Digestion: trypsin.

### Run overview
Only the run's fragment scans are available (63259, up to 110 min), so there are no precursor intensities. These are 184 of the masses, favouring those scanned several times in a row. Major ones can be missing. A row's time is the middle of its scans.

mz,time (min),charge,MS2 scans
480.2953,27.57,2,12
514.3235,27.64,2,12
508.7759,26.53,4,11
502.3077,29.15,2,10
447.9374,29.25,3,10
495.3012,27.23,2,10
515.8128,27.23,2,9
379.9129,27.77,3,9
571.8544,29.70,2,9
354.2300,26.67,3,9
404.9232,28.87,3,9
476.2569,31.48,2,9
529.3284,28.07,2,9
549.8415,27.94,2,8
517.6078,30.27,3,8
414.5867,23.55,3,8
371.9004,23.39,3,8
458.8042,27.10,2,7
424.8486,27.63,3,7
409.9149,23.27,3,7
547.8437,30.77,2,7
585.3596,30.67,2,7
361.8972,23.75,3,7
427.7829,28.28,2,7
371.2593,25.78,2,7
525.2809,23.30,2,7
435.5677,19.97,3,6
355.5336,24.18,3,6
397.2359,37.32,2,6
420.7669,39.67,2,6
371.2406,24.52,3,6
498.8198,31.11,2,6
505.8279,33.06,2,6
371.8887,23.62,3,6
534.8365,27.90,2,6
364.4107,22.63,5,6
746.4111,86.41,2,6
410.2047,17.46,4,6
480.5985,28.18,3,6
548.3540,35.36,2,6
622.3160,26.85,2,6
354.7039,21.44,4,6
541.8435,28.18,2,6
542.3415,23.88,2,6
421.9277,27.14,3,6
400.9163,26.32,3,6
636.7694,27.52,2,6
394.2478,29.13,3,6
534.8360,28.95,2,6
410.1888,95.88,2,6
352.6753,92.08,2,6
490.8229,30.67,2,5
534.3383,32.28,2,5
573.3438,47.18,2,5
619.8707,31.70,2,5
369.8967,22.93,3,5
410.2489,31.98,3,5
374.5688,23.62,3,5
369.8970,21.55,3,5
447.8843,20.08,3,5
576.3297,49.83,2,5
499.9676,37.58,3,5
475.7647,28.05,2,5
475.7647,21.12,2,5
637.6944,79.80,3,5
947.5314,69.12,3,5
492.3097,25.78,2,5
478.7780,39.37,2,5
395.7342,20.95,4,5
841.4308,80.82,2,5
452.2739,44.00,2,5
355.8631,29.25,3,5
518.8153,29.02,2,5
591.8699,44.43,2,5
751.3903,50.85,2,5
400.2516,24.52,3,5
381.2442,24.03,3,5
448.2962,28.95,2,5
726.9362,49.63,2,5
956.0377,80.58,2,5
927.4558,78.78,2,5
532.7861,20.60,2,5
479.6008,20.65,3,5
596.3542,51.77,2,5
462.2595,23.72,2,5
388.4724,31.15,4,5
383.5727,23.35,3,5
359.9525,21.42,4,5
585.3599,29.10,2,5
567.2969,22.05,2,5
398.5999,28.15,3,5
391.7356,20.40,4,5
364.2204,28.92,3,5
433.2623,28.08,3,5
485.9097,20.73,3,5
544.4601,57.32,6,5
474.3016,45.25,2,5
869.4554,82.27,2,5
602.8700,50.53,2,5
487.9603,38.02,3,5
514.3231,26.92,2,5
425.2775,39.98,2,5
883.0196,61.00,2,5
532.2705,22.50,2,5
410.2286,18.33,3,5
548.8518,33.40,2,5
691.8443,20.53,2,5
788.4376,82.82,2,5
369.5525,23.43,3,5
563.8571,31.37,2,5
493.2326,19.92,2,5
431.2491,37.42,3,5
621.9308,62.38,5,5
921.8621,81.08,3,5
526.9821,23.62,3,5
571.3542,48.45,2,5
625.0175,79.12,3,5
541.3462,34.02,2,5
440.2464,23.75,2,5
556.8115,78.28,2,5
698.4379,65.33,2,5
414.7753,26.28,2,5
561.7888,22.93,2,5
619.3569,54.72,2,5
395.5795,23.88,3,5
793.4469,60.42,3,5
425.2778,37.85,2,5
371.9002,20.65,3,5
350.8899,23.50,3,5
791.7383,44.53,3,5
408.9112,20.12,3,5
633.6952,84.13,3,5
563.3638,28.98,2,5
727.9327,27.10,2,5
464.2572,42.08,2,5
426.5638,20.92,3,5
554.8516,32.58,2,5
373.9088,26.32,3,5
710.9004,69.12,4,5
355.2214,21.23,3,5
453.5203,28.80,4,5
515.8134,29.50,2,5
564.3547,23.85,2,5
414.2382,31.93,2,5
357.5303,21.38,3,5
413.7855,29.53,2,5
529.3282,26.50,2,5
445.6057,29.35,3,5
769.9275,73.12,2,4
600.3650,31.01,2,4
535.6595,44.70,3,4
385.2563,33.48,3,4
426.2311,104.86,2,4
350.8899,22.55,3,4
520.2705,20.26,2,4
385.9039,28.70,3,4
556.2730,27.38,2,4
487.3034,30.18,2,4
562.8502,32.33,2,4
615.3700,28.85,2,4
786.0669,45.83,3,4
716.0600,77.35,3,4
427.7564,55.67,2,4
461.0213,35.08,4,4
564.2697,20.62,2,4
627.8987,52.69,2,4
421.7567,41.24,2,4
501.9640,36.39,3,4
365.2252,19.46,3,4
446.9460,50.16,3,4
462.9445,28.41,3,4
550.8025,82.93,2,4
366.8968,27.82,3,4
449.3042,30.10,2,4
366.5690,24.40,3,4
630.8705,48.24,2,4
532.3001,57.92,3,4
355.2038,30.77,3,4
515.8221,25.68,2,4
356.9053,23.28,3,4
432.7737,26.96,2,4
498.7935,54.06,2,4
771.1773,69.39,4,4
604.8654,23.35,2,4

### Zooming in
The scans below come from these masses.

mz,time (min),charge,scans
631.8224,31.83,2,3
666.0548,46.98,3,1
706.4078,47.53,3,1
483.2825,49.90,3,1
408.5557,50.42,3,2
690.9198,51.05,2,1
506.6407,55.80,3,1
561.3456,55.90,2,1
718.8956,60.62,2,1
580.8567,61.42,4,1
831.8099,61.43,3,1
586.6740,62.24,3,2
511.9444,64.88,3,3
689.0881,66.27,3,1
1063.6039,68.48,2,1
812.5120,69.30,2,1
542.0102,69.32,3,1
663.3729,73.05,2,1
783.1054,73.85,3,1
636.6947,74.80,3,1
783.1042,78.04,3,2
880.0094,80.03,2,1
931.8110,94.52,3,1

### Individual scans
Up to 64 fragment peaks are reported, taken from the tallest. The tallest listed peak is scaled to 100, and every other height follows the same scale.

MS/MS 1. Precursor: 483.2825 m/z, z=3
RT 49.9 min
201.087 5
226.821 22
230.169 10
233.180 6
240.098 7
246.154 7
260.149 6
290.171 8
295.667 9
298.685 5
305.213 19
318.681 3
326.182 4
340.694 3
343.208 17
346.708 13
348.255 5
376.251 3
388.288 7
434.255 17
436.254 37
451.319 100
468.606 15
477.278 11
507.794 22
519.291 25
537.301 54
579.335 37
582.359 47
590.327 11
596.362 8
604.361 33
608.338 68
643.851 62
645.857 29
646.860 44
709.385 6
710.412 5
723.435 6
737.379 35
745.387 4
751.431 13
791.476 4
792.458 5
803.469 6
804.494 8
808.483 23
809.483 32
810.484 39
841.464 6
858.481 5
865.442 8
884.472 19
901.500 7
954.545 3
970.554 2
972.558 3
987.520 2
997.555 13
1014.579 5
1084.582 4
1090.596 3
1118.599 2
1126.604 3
Assignments: 579.335 y5-NH3, 604.361 b3, 507.794 y9(2+), 305.213 tag ion, 884.472 y8-NH3, 434.255 b1, 343.208 y3, 997.555 y9-NH3, 751.431 b4, 477.278 precursor-H2O(3+), 596.362 y5, 290.171 y5-NH3(2+), 246.154 y2, 901.500 y8, 723.435 a4, 1014.579 y9, 298.685 y5(2+), 326.182 y3-NH3, 340.694 y6-NH3(2+)
Call: [TMTpro]-ELGFTPRPAR, 0.99

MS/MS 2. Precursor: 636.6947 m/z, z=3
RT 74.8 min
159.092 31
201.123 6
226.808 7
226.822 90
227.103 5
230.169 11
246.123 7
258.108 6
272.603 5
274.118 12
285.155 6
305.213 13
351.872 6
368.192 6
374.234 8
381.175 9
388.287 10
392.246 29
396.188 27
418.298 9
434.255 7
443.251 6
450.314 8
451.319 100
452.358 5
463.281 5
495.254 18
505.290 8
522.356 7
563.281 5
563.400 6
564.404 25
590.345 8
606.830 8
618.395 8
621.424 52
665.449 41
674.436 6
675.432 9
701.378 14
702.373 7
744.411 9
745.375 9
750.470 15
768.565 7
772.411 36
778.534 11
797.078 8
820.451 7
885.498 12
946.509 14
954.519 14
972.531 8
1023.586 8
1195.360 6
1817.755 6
Assignments: 451.319 y1, 621.424 y3, 772.411 b5, 159.092 imm W, 392.246 b1, 564.404 y2, 750.470 y4, 701.378 b4, 954.519 b7-H2O, 305.213 tag ion, 885.498 b6, 274.118 internal-SW, 381.175 internal-PPN[Deamidated]A, 972.531 b7, 1023.586 y6, 246.123 internal-SW-CO, 201.123 internal-IS
Call: [TMTpro]-SPPN[Deamidated]AISWEGLK[TMTpro], 0.95

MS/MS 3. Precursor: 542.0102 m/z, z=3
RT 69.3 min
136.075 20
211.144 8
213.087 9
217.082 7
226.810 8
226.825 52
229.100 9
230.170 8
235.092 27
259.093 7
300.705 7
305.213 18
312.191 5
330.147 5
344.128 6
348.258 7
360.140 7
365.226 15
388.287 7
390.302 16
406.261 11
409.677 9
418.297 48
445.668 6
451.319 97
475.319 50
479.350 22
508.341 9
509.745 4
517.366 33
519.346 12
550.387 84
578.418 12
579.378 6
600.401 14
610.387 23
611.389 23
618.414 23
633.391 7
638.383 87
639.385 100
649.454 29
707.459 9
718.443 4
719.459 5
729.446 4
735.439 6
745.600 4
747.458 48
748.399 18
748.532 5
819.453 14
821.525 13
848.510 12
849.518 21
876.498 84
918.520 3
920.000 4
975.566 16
Assignments: 451.319 y1, 876.498 b5, 550.387 y2, 418.297 b1, 747.458 b4, 517.366 b2, 649.454 y3, 618.414 b3, 305.213 tag ion, 975.566 b6, 390.302 a1, 600.401 b3-H2O, 259.093 internal-EE, 360.140 internal-TEE, 719.459 a4, 729.446 b4-H2O
Call: [TMTpro]-IVTEEVVVK[TMTpro], 0.99

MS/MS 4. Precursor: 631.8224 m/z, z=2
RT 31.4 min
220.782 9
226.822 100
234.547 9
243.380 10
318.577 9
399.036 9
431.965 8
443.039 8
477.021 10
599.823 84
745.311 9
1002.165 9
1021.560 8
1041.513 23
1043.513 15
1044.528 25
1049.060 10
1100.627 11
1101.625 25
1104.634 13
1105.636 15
Assignments: no assignments
Call: none found

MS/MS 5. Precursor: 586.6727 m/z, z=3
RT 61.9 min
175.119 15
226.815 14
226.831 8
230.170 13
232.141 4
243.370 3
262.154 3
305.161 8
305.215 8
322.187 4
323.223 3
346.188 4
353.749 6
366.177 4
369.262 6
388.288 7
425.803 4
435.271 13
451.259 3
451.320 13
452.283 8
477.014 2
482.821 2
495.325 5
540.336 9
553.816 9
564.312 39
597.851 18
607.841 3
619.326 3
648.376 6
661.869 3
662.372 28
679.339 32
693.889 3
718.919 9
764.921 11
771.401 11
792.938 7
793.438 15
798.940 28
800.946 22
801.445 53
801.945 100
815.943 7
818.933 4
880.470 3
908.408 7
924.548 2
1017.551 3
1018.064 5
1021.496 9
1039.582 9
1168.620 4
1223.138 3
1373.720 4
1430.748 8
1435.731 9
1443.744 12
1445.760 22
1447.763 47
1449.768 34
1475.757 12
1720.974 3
Assignments: 564.312 y4, 679.339 y5, 662.372 b6(2+), 597.851 b5(2+), 175.119 y1, 435.271 y3, 540.336 b4(2+), 718.919 b7(2+), 1021.496 y8, 305.215 tag ion, 305.161 y2-NH3, 908.408 y7, 369.262 b1(2+), 322.187 y2, 425.803 b2(2+), 482.821 b3(2+)
Call: [TMTpro]-K[TMTpro]LNDDELFR, 0.99

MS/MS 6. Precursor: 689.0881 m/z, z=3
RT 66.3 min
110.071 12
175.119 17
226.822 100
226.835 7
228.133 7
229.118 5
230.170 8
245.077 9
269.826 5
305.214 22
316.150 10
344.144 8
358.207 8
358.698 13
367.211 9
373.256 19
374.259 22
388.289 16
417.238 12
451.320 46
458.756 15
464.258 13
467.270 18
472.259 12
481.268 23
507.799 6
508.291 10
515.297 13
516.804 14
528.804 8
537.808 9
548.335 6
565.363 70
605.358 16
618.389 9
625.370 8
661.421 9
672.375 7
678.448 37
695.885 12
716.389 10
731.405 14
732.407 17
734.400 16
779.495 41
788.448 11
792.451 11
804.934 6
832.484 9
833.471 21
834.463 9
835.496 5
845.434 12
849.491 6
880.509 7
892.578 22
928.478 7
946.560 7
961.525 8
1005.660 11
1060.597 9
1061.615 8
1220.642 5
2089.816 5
Assignments: 565.363 y2, 451.320 y1, 779.495 y4, 678.448 y3, 481.268 b6(2+), 892.578 y5, 305.214 tag ion, 605.358 internal-GK[TMTpro]D, 734.400 internal-GK[TMTpro]DE, 472.259 b6-H2O(2+), 1005.660 y6, 618.389 internal-QGK[TMTpro], 661.421 y3-NH3, 1060.597 b7, 832.484 b5, 961.525 b6, 344.144 internal-DEV, 228.133 b2, 548.335 y2-NH3
Call: VQGK[TMTpro]DEVILTLNK[TMTpro], 0.99

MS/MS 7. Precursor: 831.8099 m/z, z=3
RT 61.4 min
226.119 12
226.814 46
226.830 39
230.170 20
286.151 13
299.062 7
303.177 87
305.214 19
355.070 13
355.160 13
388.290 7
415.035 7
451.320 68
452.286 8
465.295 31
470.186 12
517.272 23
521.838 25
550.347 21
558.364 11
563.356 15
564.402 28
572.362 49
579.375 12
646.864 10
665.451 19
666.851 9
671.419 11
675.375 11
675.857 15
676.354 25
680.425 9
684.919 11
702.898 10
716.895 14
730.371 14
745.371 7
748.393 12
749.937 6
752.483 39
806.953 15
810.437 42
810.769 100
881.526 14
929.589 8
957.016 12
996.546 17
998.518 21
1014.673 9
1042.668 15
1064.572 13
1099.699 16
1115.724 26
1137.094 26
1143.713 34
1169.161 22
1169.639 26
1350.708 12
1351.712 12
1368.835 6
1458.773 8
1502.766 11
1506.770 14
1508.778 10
Assignments: 451.320 y1, 572.362 b7(2+), 752.483 y4, 1143.713 b7, 465.295 b5(2+), 564.402 y2, 1115.724 a7, 521.838 b6(2+), 305.214 tag ion, 665.451 y3, 996.546 y6, 563.356 b7-H2O(2+), 806.953 b11(2+), 675.857 y9(2+), 1042.668 b6, 881.526 y5, 355.160 internal-PQE, 1350.708 y9, 1351.712 y9 iso1, 470.186 internal-PQED, 671.419 b3-NH3, 684.919 b9(2+), 666.851 y9-H2O(2+), 1014.673 a6, 929.589 b5, 1368.835 b9
Call: [TMTpro]-RQVIQLTPQEDESTLK[TMTpro], 0.99

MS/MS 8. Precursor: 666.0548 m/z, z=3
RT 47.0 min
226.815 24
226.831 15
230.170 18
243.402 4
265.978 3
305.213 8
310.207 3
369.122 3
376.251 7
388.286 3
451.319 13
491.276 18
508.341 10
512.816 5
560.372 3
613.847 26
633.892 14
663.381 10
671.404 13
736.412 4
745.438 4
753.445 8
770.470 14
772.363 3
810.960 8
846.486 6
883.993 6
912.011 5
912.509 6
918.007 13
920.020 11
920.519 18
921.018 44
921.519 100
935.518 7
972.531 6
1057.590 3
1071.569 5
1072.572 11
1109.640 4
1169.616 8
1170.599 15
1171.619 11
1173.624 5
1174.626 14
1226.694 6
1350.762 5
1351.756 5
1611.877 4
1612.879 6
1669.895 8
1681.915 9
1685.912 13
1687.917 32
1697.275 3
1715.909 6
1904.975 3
Assignments: 613.847 b6(2+), 491.276 b2, 770.470 y4, 451.319 y1, 671.404 y3, 508.341 y2, 663.381 b7(2+), 753.445 y8(2+), 305.213 tag ion, 810.960 y9(2+), 376.251 b1, 972.531 y6, 1226.694 b6, 512.816 b4(2+), 736.412 internal-DTK[TMTpro]S
Call: [TMTpro]-ADTK[TMTpro]SN[Deamidated]VYGK[TMTpro], 0.98

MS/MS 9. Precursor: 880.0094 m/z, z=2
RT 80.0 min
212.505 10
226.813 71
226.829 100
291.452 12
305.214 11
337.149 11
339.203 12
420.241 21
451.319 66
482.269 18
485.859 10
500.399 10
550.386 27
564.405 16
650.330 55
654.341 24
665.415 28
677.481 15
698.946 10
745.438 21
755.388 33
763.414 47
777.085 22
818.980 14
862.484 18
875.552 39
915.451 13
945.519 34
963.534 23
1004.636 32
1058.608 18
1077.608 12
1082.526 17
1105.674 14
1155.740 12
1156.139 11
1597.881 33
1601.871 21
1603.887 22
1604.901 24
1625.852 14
Assignments: 451.319 y1, 755.388 b4, 1004.636 y6, 654.341 b3, 420.241 b1, 1082.526 b7, 564.405 y2, 677.481 y3, 1105.674 y7, 305.214 tag ion
Call: [TMTpro]-DSFTPTELLK[TMTpro], 0.99

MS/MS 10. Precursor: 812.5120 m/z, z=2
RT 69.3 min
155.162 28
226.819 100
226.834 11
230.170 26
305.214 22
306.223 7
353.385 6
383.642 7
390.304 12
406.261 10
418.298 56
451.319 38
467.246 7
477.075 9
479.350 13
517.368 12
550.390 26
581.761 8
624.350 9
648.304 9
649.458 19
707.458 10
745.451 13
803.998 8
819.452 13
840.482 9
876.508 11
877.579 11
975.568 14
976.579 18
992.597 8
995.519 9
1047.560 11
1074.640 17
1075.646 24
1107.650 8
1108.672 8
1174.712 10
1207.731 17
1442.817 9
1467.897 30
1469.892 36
Same neutral mass as scan 3, at another charge and at about the same time. The peaks in common include scan 3's b1, b2, b5, b6, y1, y2 and y3.
Assignments: 418.298 b1, 451.319 y1, 550.390 y2, 305.214 tag ion, 649.458 y3, 1074.640 b7, 975.568 b6, 390.304 a1, 517.368 b2, 877.579 y5, 876.508 b5, 803.998 precursor-NH3(2+), 1107.650 y7
Call: [TMTpro]-IVTEEVVVK[TMTpro], 0.99

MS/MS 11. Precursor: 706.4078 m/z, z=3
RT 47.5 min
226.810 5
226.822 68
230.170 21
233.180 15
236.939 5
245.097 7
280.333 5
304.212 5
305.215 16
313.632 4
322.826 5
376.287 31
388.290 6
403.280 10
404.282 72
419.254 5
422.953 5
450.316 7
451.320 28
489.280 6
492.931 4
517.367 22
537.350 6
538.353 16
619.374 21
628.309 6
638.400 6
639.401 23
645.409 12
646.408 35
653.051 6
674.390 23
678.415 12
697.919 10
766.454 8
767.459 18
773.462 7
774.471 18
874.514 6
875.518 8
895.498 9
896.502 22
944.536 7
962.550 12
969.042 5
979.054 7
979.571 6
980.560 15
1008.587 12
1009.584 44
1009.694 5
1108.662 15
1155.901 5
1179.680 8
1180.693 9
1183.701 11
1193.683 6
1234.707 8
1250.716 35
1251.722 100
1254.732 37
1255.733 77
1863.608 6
Assignments: 451.320 y1, 639.401 y3, 896.502 y5, 767.459 y4, 538.353 y2, 305.215 tag ion, 1108.662 y7
Call: [TMTpro]-M[Oxidation]ALIPYVIEQTSK[TMTpro], 0.70

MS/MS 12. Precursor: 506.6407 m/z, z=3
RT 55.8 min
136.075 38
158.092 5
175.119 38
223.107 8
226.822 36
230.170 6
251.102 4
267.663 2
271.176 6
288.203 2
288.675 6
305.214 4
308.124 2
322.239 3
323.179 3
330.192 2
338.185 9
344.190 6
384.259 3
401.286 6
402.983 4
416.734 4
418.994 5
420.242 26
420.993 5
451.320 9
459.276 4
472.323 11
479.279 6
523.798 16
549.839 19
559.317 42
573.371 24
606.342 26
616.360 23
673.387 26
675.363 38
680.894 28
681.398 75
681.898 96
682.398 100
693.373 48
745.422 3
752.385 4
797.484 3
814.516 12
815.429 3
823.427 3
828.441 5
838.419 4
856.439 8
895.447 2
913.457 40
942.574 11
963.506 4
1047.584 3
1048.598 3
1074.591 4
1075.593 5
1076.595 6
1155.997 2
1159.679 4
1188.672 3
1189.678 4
Assignments: 559.317 b7(2+), 175.119 y1, 420.242 b1, 573.371 y5, 549.839 y9(2+), 523.798 b6(2+), 814.516 y7, 472.323 y4, 942.574 y8, 271.176 y2-NH3, 344.190 b3-NH3(2+), 401.286 y3, 288.675 b2(2+), 158.092 y1-NH3, 305.214 tag ion, 416.734 b4(2+), 815.429 b4-NH3, 797.484 y7-NH3, 384.259 y3-NH3, 288.203 y2
Call: [TMTpro]-DRQQLTALIR, 0.99

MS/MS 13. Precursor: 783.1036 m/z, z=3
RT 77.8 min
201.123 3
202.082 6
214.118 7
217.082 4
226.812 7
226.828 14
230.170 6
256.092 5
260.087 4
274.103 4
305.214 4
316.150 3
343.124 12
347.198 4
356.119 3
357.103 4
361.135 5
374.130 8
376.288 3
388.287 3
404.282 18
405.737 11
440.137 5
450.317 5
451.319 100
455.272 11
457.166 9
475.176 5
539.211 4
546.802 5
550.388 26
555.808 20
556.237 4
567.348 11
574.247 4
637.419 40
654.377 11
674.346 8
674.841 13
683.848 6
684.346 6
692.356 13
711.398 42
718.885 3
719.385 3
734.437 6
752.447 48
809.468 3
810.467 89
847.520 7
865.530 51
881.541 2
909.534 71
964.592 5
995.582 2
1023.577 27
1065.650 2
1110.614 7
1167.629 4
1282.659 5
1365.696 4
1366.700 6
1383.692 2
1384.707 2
Assignments: 451.319 y1, 810.467 b5, 909.534 b6, 865.530 y5, 752.447 y4, 711.398 b4, 637.419 y3, 1023.577 b7, 550.388 y2, 404.282 b1, 567.348 b2, 654.377 b3, 374.130 internal-NSGD, 1110.614 b8, 847.520 y5-H2O, 214.118 internal-VN, 202.082 internal-NS, 734.437 y4-H2O, 1366.700 b11-H2O iso1, 964.592 y6, 361.135 internal-SGDT, 1282.659 b10, 256.092 internal-GDT-H2O, 305.214 tag ion, 1167.629 b9, 1365.696 b11-H2O, 274.103 internal-GDT, 260.087 internal-SGD, 217.082 internal-DT, 316.150 internal-DTV, 376.288 a1, 201.123 internal-TV, 995.582 a7, 1065.650 y7, 881.541 a6
Call: [TMTpro]-VYSGVVNSGDTVLN[Deamidated]SVK[TMTpro], 0.99

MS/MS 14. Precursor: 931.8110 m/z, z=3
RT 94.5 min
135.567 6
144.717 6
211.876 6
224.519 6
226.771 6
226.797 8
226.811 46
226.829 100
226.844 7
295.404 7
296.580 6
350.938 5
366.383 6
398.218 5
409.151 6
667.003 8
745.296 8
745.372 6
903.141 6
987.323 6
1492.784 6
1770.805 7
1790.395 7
Assignments: no assignments
Call: unknown

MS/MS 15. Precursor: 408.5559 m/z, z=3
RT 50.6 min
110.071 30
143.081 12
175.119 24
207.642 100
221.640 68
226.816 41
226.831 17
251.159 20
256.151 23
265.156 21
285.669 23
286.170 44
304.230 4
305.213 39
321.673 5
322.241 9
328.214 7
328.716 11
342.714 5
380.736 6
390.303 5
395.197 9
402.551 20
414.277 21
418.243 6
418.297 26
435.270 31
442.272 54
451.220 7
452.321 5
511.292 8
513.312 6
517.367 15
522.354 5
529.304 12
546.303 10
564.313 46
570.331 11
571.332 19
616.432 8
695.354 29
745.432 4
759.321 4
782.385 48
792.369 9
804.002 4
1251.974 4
Assignments: 221.640 b1(2+), 442.272 b1, 782.385 y6, 564.313 y4, 305.213 tag ion, 435.270 y3, 110.071 imm H, 695.354 y5, 175.119 y1, 256.151 b2-H2O(2+), 414.277 a1, 265.156 b2(2+), 402.551 precursor-H2O(3+), 529.304 b2, 546.303 y4-H2O, 395.197 b4(2+), 511.292 b2-H2O, 418.243 y3-NH3, 321.673 b3-H2O(2+)
Call: [TMTpro]-HSMEFLR, 0.99

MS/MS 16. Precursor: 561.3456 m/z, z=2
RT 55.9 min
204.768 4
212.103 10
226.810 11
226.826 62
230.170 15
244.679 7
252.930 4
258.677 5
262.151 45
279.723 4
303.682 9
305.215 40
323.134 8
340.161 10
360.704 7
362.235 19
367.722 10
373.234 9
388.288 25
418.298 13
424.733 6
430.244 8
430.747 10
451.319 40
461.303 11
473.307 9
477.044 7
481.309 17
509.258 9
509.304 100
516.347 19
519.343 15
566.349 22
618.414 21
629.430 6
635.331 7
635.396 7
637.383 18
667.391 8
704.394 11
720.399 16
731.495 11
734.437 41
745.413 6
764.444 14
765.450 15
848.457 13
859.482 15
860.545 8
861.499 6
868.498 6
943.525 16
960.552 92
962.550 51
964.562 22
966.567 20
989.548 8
Assignments: 262.151 y2, 305.215 tag ion, 618.414 b3, 519.343 b2, 418.298 b1, 704.394 y6, 731.495 b4, 860.545 b5
Call: [TMTpro]-ITVIESR, 0.40

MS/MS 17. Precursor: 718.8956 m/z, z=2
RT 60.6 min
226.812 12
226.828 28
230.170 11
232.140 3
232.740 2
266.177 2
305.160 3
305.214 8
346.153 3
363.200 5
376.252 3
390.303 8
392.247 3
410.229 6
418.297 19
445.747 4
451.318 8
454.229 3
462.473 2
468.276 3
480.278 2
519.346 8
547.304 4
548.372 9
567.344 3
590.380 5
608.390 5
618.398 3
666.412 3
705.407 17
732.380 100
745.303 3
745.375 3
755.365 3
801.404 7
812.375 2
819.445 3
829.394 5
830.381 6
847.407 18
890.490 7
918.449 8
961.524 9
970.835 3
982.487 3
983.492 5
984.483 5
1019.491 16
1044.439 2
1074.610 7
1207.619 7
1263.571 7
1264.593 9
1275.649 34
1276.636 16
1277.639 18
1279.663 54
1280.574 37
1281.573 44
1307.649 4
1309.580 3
Assignments: 732.380 y8, 418.297 b1, 847.407 y9, 705.407 b4, 1019.491 y11, 961.524 b8, 305.214 tag ion, 519.346 b2, 390.303 a1, 918.449 y10, 890.490 b7, 1074.610 b9, 830.381 y9-NH3, 590.380 b3, 547.304 y5, 346.153 y3-NH3, 232.140 y2, 819.445 b6
Call: [TMTpro]-LTAN[Deamidated]GGAALMGR, 0.99

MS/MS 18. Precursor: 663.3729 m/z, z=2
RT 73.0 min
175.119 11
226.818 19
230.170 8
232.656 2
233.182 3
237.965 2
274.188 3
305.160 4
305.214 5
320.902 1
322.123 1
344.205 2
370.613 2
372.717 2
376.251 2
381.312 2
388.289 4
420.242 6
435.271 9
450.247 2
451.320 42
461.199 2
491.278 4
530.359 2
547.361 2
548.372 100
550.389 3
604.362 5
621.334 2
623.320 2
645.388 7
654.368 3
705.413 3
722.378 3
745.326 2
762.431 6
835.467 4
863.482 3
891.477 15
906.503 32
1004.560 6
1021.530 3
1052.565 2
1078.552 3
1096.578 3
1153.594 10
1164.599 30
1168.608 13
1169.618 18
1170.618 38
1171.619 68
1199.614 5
Assignments: 906.503 y8, 891.477 b6, 175.119 y1, 435.271 y3, 762.431 b5, 420.242 b1, 1004.560 b7, 305.214 tag ion, 604.362 b3, 305.160 y2-NH3, 835.467 y7, 491.278 b2, 705.413 b4, 654.368 precursor-H2O(2+), 722.378 y6, 863.482 a6, 621.334 y5
Call: [TMTpro]-DALTGELFR, 0.99

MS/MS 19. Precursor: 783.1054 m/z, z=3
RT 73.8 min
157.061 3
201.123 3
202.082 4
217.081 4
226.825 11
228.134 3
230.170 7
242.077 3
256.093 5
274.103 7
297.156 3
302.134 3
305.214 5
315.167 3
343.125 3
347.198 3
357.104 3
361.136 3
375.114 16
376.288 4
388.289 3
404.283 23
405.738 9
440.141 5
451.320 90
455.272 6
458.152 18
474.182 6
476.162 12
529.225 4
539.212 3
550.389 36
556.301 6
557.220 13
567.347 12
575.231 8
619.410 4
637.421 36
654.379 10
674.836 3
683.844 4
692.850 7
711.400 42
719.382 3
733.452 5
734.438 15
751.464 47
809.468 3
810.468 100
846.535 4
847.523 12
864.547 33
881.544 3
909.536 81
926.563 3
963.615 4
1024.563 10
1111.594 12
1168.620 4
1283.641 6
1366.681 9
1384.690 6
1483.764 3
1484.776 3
The same precursor as scan 13, but 4 min earlier. A modification may sit on another residue here, which would move the fragments between the two sites. The peaks in common include that scan's b2, b3, b4, b5, b6, y1, y2 and y3.
Assignments: 810.468 b5, 451.320 y1, 909.536 b6, 751.464 y4, 711.400 b4, 637.421 y3, 550.389 y2, 864.547 y5, 404.283 b1, 375.114 internal-N[Deamidated]SGD, 734.438 y4-NH3, 1111.594 b8, 847.523 y5-NH3, 567.347 b2, 1024.563 b7, 654.379 b3, 1366.681 b11-H2O, 274.103 internal-GDT, 1283.641 b10, 1384.690 b11, 256.093 internal-GDT-H2O, 733.452 y4-H2O, 305.214 tag ion, 376.288 a1, 217.081 internal-DT, 619.410 y3-H2O, 963.615 y6, 202.082 internal-NS, 846.535 y5-H2O, 1168.620 b9, 201.123 internal-TV, 315.167 internal-LNS, 297.156 internal-LNS-H2O, 1484.776 b12 iso1, 361.136 internal-SGDT, 228.134 internal-LN, 302.134 internal-VN[Deamidated]S, 881.544 a6, 1483.764 b12
Call: [TMTpro]-VYSGVVN[Deamidated]SGDTVLNSVK[TMTpro], 0.99

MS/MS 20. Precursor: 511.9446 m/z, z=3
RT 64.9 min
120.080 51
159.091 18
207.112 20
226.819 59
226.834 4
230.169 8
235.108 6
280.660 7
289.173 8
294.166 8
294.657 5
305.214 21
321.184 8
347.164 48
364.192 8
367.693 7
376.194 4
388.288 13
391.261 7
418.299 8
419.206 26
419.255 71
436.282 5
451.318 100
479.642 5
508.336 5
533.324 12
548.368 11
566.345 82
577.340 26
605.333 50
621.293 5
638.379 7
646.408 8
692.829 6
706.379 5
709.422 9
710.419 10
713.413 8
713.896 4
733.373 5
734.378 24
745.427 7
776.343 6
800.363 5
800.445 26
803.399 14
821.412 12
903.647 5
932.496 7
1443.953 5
Assignments: 451.318 y1, 566.345 y2, 419.255 b1, 120.080 imm F, 605.333 b2, 577.340 a2, 800.445 y4, 734.378 b3, 305.214 tag ion, 207.112 internal-SF-CO, 159.091 imm W, 803.399 b4-H2O, 821.412 b4, 713.413 y3, 391.261 a1, 235.108 internal-SF, 706.379 a3
Call: [TMTpro]-NWESFDK[TMTpro], 0.99

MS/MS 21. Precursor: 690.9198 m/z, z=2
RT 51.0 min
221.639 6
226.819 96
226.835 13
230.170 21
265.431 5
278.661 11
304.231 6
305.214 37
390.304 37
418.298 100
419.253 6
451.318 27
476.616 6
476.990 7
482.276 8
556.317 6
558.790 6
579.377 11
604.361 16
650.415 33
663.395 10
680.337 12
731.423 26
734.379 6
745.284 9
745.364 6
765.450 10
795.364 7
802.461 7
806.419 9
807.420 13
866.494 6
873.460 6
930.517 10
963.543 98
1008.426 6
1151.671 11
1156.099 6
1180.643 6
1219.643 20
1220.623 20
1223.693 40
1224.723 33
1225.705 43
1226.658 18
Assignments: 418.298 b1, 963.543 y6, 305.214 tag ion, 390.304 a1, 650.415 y3, 451.318 y1, 731.423 b4, 579.377 y2, 765.450 y4, 930.517 b6, 482.276 y6(2+), 802.461 b5, 866.494 y5
Call: [TMTpro]-LPTDAQK[TMTpro], 0.99

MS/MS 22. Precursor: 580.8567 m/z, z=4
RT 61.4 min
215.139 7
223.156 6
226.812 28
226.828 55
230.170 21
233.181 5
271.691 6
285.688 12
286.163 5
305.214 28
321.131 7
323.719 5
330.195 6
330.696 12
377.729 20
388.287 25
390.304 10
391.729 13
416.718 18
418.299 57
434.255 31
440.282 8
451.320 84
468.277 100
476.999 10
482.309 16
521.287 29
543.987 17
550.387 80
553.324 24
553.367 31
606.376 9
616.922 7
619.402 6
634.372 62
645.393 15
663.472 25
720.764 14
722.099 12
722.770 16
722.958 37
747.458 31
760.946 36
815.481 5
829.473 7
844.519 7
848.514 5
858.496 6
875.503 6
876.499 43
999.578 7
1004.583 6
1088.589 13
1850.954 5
Assignments: 451.320 y1, 550.387 y2, 634.372 b3, 876.499 b5, 722.958 y7(2+), 760.946 b8(2+), 434.255 b1, 747.458 b4, 521.287 b2, 305.214 tag ion, 663.472 y3, 553.324 b9(3+), 482.309 y7(3+), 645.393 internal-PN[Deamidated]K[TMTpro], 1088.589 b7, 606.376 a3, 829.473 b9(2+), 616.922 y5(2+), 858.496 b5-H2O
Call: [TMTpro]-ESILEPN[Deamidated]K[TMTpro]HIVK[TMTpro], 0.98

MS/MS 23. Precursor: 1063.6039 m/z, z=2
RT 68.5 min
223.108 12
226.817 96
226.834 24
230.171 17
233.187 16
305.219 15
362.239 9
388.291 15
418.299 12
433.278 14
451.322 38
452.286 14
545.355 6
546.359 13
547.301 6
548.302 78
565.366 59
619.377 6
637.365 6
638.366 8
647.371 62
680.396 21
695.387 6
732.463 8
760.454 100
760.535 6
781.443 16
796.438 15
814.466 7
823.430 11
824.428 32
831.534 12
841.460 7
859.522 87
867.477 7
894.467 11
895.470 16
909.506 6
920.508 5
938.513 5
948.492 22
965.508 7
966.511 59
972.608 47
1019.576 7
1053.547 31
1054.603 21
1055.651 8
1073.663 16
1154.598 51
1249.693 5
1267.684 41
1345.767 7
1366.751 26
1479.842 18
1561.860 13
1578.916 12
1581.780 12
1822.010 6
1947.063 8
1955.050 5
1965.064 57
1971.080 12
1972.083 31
Assignments: 760.454 b5, 859.522 b6, 548.302 b3, 647.371 b4, 966.511 y6, 565.366 y2, 1154.598 y8, 972.608 b7, 1267.684 y9, 451.322 y1, 1053.547 y7, 1366.751 y10, 948.492 y6-H2O, 680.396 y3, 1054.603 precursor-H2O(2+), 1479.842 y11, 781.443 y4, 1073.663 b8, 433.278 b2, 1561.860 b13, 1578.916 y12, 831.534 a6, 362.239 b1, 732.463 a5, 1055.651 b8-H2O, 1345.767 b11, 909.506 y5, 619.377 a4, 1249.693 y9-H2O
Call: [TMTpro]-GADVLVLTSGQTDNK[TMTpro], 0.99

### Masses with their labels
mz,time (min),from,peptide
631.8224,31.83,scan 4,no label
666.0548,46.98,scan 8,[TMTpro]-ADTK[TMTpro]SN[Deamidated]VYGK[TMTpro]
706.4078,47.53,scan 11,[TMTpro]-M[Oxidation]ALIPYVIEQTSK[TMTpro] (uncertain)
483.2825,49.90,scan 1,[TMTpro]-ELGFTPRPAR
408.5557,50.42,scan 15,[TMTpro]-HSMEFLR
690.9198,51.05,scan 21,[TMTpro]-LPTDAQK[TMTpro]
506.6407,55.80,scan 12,[TMTpro]-DRQQLTALIR
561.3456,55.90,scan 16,[TMTpro]-ITVIESR (only a guess)
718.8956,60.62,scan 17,[TMTpro]-LTAN[Deamidated]GGAALMGR
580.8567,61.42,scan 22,[TMTpro]-ESILEPN[Deamidated]K[TMTpro]HIVK[TMTpro]
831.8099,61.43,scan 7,[TMTpro]-RQVIQLTPQEDESTLK[TMTpro]
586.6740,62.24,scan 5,[TMTpro]-K[TMTpro]LNDDELFR
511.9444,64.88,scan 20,[TMTpro]-NWESFDK[TMTpro]
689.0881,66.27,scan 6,VQGK[TMTpro]DEVILTLNK[TMTpro]
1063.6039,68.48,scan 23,[TMTpro]-GADVLVLTSGQTDNK[TMTpro]
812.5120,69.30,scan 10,[TMTpro]-IVTEEVVVK[TMTpro]
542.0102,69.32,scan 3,[TMTpro]-IVTEEVVVK[TMTpro]
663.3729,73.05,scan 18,[TMTpro]-DALTGELFR
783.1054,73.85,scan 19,[TMTpro]-VYSGVVN[Deamidated]SGDTVLNSVK[TMTpro]
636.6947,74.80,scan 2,[TMTpro]-SPPN[Deamidated]AISWEGLK[TMTpro]
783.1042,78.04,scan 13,[TMTpro]-VYSGVVNSGDTVLN[Deamidated]SVK[TMTpro]
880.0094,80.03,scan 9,[TMTpro]-DSFTPTELLK[TMTpro]
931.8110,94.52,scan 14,no label